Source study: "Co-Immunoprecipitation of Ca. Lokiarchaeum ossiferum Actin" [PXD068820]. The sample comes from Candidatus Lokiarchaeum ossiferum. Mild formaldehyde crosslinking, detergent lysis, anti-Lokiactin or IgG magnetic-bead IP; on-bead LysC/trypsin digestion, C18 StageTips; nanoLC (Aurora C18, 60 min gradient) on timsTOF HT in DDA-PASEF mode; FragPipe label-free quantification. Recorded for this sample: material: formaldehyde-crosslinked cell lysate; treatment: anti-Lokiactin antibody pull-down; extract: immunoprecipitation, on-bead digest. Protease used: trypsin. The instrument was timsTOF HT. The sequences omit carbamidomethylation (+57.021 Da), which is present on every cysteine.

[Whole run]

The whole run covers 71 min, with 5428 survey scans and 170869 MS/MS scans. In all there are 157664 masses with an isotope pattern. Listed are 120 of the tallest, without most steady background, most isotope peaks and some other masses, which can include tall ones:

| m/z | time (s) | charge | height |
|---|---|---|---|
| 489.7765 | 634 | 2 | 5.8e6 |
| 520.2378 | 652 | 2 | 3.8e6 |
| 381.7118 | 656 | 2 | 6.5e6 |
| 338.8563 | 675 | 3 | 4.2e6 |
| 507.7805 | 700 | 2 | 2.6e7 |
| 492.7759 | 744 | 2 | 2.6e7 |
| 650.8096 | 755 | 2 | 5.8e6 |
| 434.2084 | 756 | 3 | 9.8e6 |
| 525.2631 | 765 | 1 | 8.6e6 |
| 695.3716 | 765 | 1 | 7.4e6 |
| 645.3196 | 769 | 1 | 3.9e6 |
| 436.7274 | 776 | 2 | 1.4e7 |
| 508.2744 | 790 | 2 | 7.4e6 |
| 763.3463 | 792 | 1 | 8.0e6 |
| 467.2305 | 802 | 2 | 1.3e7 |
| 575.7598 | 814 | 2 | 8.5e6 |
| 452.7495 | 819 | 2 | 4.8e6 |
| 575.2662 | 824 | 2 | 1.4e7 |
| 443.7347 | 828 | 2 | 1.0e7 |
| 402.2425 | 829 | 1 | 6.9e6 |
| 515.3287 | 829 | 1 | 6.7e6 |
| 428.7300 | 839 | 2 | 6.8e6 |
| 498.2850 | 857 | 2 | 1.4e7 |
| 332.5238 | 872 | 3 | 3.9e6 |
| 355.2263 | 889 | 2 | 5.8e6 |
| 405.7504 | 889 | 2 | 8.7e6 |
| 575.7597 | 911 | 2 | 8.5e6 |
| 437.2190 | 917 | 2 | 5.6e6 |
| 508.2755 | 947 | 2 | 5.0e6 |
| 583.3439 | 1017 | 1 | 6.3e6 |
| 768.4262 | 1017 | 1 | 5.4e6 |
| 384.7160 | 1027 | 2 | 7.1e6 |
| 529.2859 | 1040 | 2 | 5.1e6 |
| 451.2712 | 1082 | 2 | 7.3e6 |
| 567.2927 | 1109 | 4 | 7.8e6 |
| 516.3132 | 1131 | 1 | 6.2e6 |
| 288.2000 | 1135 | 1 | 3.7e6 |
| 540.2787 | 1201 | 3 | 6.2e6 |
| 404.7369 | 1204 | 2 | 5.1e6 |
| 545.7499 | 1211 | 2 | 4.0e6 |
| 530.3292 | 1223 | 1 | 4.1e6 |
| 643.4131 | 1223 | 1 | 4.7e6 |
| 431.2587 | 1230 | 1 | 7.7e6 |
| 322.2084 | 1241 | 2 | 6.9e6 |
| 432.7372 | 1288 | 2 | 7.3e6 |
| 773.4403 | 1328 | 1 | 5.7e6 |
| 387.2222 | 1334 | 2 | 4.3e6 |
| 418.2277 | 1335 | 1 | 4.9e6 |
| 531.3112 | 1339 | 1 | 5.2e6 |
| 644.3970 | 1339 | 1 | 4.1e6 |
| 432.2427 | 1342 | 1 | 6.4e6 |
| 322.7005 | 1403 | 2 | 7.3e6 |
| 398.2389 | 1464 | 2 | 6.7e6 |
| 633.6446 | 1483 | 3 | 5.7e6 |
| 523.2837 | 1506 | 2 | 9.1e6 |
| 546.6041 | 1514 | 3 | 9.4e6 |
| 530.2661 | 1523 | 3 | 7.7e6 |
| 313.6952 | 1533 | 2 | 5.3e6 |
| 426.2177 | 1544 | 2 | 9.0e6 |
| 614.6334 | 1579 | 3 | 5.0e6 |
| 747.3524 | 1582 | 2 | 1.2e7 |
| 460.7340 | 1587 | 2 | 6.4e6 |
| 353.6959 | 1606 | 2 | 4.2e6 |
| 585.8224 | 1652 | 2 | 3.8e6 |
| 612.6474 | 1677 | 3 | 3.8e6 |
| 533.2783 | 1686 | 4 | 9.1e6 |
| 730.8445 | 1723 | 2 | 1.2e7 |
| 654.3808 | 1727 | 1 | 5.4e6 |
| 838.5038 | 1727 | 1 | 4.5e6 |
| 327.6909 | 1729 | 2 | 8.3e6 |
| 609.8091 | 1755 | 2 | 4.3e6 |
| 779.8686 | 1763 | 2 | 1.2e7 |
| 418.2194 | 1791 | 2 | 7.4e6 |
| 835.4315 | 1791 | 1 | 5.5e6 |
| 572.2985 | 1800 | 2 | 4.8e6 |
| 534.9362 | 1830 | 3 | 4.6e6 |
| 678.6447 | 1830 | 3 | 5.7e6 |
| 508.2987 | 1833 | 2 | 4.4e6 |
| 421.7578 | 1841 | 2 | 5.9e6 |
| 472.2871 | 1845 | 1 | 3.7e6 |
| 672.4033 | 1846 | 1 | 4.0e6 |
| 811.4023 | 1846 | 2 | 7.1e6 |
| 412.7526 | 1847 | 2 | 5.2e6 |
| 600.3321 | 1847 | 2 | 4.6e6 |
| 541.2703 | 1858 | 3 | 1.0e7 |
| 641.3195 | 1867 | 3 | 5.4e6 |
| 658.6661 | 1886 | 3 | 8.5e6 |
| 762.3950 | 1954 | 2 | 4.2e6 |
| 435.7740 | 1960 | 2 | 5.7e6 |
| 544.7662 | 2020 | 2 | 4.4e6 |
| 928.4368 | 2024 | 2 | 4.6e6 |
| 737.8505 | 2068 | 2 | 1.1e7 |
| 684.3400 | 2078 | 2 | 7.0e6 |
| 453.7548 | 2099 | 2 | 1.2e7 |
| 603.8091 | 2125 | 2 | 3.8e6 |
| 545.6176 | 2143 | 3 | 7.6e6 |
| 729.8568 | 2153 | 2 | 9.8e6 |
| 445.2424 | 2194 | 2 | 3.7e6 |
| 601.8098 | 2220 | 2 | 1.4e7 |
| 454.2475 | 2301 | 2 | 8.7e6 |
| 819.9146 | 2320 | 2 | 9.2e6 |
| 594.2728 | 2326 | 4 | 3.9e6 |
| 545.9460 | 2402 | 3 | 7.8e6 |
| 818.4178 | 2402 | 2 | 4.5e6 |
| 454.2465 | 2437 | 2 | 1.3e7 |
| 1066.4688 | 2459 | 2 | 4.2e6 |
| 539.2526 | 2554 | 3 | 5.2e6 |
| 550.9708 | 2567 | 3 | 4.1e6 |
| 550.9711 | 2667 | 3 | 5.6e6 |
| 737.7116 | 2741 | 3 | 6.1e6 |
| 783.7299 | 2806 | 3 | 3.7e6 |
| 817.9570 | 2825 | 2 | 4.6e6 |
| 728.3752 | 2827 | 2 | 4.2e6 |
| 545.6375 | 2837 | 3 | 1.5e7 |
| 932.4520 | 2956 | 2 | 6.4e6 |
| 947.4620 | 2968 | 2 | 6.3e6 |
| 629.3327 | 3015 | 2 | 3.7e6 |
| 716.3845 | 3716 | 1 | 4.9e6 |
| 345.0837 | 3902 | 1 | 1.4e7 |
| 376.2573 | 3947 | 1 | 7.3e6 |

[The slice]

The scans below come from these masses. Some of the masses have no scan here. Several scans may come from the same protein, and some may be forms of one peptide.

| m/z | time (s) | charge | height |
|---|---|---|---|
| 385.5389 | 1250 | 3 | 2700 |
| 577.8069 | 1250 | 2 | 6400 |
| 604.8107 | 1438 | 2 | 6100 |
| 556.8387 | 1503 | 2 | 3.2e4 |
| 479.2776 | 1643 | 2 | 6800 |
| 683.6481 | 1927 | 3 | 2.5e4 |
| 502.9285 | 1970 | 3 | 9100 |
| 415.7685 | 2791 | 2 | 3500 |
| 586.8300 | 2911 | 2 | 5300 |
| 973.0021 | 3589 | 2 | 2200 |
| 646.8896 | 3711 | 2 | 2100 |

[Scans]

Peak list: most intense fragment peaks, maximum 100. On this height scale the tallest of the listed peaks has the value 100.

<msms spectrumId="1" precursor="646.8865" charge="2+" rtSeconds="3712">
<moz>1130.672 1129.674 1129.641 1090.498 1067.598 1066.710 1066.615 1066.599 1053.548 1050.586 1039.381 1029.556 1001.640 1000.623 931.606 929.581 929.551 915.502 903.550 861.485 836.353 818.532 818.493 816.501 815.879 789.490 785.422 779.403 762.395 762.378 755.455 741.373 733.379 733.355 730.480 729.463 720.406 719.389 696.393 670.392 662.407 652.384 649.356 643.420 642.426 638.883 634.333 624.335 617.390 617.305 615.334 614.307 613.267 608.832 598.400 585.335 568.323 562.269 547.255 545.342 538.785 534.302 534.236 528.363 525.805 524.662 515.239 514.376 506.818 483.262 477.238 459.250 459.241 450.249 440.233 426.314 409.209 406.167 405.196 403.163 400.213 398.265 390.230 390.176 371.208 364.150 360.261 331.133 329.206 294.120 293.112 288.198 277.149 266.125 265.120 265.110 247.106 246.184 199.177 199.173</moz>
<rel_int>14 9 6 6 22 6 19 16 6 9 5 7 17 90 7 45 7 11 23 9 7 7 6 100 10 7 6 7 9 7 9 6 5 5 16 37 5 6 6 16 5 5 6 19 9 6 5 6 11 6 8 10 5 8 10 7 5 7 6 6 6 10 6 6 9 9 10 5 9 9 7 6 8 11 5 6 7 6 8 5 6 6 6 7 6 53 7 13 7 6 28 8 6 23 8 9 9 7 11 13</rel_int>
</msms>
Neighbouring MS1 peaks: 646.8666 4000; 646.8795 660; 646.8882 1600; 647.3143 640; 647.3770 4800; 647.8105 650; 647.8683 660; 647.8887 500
Peak assignments:
288.20 → y2 +LR
514.38 → y4 +IL
642.43 → y5 +Q
789.49 → y6 +F
903.55 → y7 +N
1066.60 → y8 +Y
390.23 → b3 +LLY
779.40 → b6 +NFQ
634.33 → b5-17
762.38 → b6-17
199.18 → a2
Candidate sequences:
  LLYNFQILLR [85%]
From: ATP-dependent endonuclease (NEF87_004852, A0ABY6I0B8)

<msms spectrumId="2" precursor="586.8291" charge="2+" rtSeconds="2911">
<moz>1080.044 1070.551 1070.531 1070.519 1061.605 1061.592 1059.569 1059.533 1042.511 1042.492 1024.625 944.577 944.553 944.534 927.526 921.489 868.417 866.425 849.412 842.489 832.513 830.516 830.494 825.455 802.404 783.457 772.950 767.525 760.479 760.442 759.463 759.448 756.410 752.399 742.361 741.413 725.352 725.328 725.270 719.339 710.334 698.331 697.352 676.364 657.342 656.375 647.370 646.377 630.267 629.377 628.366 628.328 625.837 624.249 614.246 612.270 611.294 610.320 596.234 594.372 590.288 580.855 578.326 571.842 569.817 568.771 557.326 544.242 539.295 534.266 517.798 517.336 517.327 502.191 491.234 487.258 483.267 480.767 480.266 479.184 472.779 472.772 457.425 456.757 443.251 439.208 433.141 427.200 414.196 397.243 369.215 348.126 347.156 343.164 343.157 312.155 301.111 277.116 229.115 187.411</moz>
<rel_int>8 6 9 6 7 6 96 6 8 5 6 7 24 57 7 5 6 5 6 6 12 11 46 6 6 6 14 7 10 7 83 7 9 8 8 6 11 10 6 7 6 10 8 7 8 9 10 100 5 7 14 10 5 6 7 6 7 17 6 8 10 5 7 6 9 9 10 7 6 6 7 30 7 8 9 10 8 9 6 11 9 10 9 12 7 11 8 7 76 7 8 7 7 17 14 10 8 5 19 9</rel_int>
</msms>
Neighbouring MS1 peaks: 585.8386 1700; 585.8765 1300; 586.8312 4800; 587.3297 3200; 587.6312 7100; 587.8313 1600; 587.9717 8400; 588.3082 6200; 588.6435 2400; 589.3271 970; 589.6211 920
Peak assignments:
517.34 → y5
646.38 → y6 +E
759.46 → y7 +I
830.49 → y8 +A
944.53 → y9 +N
472.77 → y9^2
1059.57 → y10 +D
229.12 → b2 +ID
343.16 → b3 +N
414.20 → b4 +A
628.37 → y6-18
927.53 → y9-17
725.35 → b7-18
578.33 → parent-17^2
301.11 → internal DNA
443.25 → internal IESL
Candidate sequences:
  IDNAIESLIGK [99%]
From: ATP-dependent endonuclease (NEF87_004852, A0ABY6I0B8)

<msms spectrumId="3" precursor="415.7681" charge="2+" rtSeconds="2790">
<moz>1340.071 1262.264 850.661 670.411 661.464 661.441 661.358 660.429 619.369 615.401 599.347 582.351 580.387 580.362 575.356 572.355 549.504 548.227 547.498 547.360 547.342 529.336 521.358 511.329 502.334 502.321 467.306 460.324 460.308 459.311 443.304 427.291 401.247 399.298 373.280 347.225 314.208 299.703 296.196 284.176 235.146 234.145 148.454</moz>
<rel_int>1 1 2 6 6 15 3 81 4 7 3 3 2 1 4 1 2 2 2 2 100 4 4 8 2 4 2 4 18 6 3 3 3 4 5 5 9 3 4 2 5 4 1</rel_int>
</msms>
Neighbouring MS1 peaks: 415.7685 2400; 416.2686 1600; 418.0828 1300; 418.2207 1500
Peak assignments:
234.15 → y2 +SK
347.23 → y3 +L
460.31 → y4 +I
547.34 → y5 +S
660.43 → y6 +I
529.34 → y5-18
296.20 → internal LIS-18
314.21 → internal LIS
427.29 → internal LISI
Candidate sequences:
  GLISILSK [90%]
From: ATP-dependent endonuclease (NEF87_004852, A0ABY6I0B8)

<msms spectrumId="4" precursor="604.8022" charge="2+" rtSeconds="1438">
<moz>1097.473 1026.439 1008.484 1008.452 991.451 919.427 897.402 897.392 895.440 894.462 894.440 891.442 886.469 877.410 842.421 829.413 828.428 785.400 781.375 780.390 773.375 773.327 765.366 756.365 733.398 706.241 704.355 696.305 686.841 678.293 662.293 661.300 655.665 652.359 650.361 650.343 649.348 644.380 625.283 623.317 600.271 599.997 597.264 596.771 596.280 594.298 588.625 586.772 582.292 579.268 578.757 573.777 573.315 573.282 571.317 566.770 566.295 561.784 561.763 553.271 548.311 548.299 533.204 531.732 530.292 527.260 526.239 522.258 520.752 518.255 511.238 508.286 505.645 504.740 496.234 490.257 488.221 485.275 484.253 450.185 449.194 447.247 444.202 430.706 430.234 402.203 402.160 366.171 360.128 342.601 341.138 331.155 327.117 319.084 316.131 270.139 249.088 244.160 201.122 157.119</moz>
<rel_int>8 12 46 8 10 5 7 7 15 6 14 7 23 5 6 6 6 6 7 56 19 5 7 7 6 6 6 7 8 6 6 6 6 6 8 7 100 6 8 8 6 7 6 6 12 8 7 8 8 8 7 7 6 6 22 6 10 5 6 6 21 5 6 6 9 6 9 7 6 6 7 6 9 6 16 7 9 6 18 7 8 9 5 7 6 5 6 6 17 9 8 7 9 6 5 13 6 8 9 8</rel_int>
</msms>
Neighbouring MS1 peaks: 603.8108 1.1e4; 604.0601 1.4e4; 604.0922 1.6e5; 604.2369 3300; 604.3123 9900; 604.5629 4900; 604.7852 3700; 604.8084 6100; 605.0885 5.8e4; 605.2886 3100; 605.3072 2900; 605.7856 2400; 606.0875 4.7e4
Peak assignments:
548.30 → y5
649.35 → y6 +T
780.39 → y7 +M
894.44 → y8 +N
1008.48 → y9 +N
504.74 → y9^2
201.12 → b2 +SL
661.30 → b6
331.16 → y3-17
430.23 → y4-17
530.29 → y5-18
877.41 → y8-17
991.45 → y9-17
496.23 → y9-17^2
596.28 → parent-17^2
895.44 → y8+i
Candidate sequences:
  SLNNMTTVNSK [99%]
From: ATP-dependent endonuclease (NEF87_004852, A0ABY6I0B8)

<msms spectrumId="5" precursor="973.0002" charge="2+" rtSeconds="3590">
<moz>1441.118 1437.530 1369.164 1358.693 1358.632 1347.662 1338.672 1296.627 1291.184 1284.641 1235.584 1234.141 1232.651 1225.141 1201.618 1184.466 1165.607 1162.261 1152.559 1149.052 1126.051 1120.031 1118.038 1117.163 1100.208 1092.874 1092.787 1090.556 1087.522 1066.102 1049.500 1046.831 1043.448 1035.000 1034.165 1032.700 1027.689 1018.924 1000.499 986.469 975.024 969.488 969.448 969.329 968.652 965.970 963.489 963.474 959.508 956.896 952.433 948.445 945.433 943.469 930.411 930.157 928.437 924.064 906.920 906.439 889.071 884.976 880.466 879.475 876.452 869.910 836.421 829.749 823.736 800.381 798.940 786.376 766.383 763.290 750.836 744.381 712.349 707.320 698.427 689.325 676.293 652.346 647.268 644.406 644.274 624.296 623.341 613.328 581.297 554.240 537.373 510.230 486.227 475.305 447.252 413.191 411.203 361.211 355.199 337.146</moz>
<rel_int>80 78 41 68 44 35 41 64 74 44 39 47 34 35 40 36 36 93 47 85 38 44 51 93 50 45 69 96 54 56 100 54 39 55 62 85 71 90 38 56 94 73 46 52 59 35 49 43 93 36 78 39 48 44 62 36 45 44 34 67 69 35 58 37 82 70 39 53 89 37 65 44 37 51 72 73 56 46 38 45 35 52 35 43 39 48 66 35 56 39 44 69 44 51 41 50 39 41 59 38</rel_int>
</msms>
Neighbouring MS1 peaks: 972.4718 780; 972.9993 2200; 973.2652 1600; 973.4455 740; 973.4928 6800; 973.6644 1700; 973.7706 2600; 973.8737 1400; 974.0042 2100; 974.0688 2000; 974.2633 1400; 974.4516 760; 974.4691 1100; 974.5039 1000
Peak assignments:
361.21 → y3 +VDK
644.41 → y6 +GII
1232.65 → y11
486.23 → b5
800.38 → b8 +INS
928.44 → b9 +Q
1358.63 → b13
581.30 → b6-18
Candidate sequences:
  EGEGLINSQMIEGIIVDK [90%]
From: Thermosome subunit alpha (NEF87_002697, A0ABY6HSC2)

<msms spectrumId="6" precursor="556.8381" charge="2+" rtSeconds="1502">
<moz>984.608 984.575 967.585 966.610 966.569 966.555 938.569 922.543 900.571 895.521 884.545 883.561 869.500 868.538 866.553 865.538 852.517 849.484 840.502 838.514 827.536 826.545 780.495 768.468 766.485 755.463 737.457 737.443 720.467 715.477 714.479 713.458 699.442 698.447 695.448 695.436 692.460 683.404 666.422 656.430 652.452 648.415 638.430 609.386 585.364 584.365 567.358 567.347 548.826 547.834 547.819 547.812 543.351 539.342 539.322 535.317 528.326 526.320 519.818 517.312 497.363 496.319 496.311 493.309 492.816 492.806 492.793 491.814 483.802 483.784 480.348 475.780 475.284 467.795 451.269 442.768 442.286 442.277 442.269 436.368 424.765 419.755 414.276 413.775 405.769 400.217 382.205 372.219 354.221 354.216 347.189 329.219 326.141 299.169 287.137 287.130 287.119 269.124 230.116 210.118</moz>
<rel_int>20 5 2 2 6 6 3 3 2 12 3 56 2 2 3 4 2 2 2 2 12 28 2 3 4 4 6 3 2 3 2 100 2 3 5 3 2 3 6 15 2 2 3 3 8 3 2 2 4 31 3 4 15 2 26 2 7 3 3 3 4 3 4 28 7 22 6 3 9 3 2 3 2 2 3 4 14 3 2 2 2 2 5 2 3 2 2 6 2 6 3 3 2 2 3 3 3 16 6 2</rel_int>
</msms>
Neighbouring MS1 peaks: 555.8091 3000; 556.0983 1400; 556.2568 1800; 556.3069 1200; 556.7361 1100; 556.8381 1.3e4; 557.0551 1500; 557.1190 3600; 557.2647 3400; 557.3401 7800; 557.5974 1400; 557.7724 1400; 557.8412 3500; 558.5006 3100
Peak assignments: none made
Candidate sequences: unidentified

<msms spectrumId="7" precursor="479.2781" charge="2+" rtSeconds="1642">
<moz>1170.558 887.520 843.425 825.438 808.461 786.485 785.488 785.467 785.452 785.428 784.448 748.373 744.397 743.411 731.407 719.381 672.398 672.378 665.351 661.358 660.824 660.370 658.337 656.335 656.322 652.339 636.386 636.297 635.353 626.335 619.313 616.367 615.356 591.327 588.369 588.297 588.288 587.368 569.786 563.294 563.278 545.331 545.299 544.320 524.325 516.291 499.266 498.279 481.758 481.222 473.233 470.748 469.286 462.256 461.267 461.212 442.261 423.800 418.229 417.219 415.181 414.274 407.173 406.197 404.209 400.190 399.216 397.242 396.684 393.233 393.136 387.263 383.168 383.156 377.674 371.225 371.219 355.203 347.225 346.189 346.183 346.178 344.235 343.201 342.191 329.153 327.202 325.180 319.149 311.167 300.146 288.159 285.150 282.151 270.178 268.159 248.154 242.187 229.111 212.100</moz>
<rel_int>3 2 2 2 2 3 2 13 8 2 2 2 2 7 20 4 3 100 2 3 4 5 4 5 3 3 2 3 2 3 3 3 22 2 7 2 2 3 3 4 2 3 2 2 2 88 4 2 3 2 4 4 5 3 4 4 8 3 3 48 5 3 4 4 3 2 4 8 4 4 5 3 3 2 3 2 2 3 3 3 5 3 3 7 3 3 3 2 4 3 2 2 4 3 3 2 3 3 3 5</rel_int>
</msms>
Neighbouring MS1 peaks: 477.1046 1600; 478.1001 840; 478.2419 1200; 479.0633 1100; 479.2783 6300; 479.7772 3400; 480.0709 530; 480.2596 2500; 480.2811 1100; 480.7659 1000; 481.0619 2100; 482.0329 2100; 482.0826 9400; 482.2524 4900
Peak assignments:
346.18 → y4
417.22 → y5 +A
516.29 → y6 +V
615.36 → y7 +V
672.38 → y8 +G
785.47 → y9 +L
393.23 → y9^2
343.20 → b4
442.26 → b5 +V
329.15 → y4-17
400.19 → y5-17
499.27 → y6-17
414.27 → a5
327.20 → internal GVVA
Candidate sequences:
  ATLGVVAGGGR [99%]
From: Large ribosomal subunit protein uL2 (rpl2, A0ABY6HRV1)

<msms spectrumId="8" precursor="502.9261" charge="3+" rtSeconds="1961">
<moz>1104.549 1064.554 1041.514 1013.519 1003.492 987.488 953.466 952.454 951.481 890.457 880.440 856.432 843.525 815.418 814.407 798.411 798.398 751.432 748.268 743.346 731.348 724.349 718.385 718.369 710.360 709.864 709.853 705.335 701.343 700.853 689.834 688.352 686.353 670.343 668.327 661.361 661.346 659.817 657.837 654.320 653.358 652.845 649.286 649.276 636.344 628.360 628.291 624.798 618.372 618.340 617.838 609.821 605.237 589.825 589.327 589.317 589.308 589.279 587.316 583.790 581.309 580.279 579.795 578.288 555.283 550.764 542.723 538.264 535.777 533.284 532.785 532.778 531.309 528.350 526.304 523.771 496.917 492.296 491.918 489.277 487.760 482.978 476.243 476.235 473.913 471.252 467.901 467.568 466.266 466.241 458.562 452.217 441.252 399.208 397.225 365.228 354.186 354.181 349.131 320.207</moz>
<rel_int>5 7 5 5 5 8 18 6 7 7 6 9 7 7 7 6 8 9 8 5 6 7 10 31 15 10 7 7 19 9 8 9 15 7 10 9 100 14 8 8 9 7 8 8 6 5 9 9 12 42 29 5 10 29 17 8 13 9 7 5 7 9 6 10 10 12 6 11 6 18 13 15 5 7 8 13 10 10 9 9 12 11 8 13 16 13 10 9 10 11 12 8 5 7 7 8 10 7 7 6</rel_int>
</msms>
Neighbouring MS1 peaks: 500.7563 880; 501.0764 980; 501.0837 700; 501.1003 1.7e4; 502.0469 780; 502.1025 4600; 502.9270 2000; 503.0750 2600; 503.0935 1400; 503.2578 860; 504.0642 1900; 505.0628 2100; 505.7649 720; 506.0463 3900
Peak assignments:
466.27 → y4
686.35 → y6 +GY
814.41 → y7 +Q
951.48 → y8 +H
476.24 → y8^2
1064.55 → y9 +I
532.78 → y9^2
589.32 → y10^2 +I
617.84 → y11^2 +G
661.35 → y12^2 +S
718.37 → y13^2 +N
1041.51 → b10
668.33 → y6-18
523.77 → y9-18^2
652.85 → y12-17^2
709.85 → y13-17^2
1013.52 → a10
496.92 → parent-18^3
492.30 → internal IIHQ
533.28 → y9^2+i
618.34 → y11^2+i
Candidate sequences:
  ANSGIIHQGYFTAK [99%]
From: L-2-hydroxyglutarate dehydrogenase (NEF87_004179, A0ABY6HZL7)

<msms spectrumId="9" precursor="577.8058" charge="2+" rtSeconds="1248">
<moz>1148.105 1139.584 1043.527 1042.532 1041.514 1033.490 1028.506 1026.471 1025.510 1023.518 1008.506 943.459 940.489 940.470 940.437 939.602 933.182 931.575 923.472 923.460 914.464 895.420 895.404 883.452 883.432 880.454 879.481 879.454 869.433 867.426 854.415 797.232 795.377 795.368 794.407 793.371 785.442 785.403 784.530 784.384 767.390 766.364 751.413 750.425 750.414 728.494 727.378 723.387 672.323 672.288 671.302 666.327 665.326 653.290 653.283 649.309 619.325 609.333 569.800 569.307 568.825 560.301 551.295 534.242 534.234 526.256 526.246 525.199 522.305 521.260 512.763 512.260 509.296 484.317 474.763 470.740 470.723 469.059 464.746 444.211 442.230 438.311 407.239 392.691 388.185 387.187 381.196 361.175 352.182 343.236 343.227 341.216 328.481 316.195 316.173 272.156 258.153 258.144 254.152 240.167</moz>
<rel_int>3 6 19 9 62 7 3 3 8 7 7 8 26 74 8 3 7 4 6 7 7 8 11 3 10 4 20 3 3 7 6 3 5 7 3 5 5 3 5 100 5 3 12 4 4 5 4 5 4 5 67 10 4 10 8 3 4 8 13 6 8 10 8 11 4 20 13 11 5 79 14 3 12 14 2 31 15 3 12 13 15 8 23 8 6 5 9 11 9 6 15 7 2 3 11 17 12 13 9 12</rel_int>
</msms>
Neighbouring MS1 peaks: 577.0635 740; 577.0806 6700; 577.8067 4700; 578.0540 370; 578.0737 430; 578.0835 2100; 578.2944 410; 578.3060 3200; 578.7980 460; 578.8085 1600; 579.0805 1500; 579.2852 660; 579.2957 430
Peak assignments:
534.24 → y4
671.30 → y5 +H
784.38 → y6 +I
392.69 → y6^2
883.45 → y7 +V
442.23 → y7^2
940.47 → y8 +G
470.74 → y8^2
1041.51 → y9 +T
521.26 → y9^2
272.16 → b3 +ITG
484.32 → b5 +VI
750.41 → b7 +HE
879.45 → b8 +E
1008.51 → b9 +E
258.14 → y2-18
387.19 → y3-18
653.29 → y5-18
766.36 → y6-18
923.46 → y8-17
1023.52 → y9-18
512.26 → y9-18^2
254.15 → b3-18
407.24 → internal GVIH
Candidate sequences:
  ITGVIHEEEK [99%]
From: Condensin subunit ScpA (NEF87_002887, A0ABY6HUR0)

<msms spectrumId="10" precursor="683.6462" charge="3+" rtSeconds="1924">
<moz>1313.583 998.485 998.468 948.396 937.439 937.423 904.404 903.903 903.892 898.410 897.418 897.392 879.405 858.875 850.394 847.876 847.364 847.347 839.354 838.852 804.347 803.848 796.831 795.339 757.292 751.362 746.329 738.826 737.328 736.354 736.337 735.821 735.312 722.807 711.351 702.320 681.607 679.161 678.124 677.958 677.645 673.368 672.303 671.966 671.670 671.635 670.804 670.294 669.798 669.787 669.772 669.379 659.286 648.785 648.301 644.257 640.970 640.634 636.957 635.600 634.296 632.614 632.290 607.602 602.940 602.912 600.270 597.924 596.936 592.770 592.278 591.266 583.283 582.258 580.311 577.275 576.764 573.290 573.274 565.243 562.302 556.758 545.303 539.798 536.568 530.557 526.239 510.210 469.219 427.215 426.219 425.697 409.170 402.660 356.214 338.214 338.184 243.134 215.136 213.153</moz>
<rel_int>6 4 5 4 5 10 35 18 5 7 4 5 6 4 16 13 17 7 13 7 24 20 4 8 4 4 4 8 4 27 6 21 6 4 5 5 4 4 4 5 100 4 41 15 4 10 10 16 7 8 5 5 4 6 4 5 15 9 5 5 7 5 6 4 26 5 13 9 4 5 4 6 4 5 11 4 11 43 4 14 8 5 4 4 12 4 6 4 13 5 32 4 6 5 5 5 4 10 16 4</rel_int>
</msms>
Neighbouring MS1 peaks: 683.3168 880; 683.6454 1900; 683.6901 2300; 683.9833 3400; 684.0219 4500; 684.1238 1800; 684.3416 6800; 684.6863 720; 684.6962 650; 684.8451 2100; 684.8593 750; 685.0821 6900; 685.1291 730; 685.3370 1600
Peak assignments:
577.28 → y4
850.39 → y6 +IC
425.70 → y6^2
669.79 → y10^2
839.35 → y13^2 +NPQ
903.89 → y14^2 +E
243.13 → b2 +IE
583.28 → b5 +ENP
897.42 → b7 +QW
879.41 → b7-18
937.42 → b8-17
215.14 → a2
677.65 → parent-18^3
677.96 → parent-17^3
469.22 → internal PQWG
526.24 → internal NPQW
Candidate sequences:
  IEENPQWGNMICRCEL [25%]
From: L-2-hydroxyglutarate dehydrogenase (NEF87_004179, A0ABY6HZL7), if the peptide is right

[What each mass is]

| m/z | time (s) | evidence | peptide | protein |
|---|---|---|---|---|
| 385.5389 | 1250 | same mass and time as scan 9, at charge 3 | ITGVIHEEEK | Condensin subunit ScpA (A0ABY6HUR0) |
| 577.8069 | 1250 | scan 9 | ITGVIHEEEK | Condensin subunit ScpA (A0ABY6HUR0) |
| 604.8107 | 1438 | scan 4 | SLNNMTTVNSK | ATP-dependent endonuclease (A0ABY6I0B8) |
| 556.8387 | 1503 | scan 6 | unlabelled | - |
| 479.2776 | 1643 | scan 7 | ATLGVVAGGGR | rpl2 |
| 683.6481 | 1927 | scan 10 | IEENPQWGNMICRCEL (only a guess) | L-2-hydroxyglutarate dehydrogenase (A0ABY6HZL7), if the peptide is right |
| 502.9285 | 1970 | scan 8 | ANSGIIHQGYFTAK | L-2-hydroxyglutarate dehydrogenase (A0ABY6HZL7) |
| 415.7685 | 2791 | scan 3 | GLISILSK | ATP-dependent endonuclease (A0ABY6I0B8) |
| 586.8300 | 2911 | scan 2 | IDNAIESLIGK | ATP-dependent endonuclease (A0ABY6I0B8) |
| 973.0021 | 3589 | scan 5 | EGEGLINSQMIEGIIVDK | Thermosome subunit alpha (A0ABY6HSC2) |
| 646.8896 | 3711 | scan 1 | LLYNFQILLR | ATP-dependent endonuclease (A0ABY6I0B8) |

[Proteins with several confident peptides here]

- Scans 1, 2, 3 and 4: 4 peptides of ATP-dependent endonuclease (NEF87_004852, A0ABY6I0B8). These scans cover residues 236-245, 348-358, 470-480 and 551-558 of its 591 residues.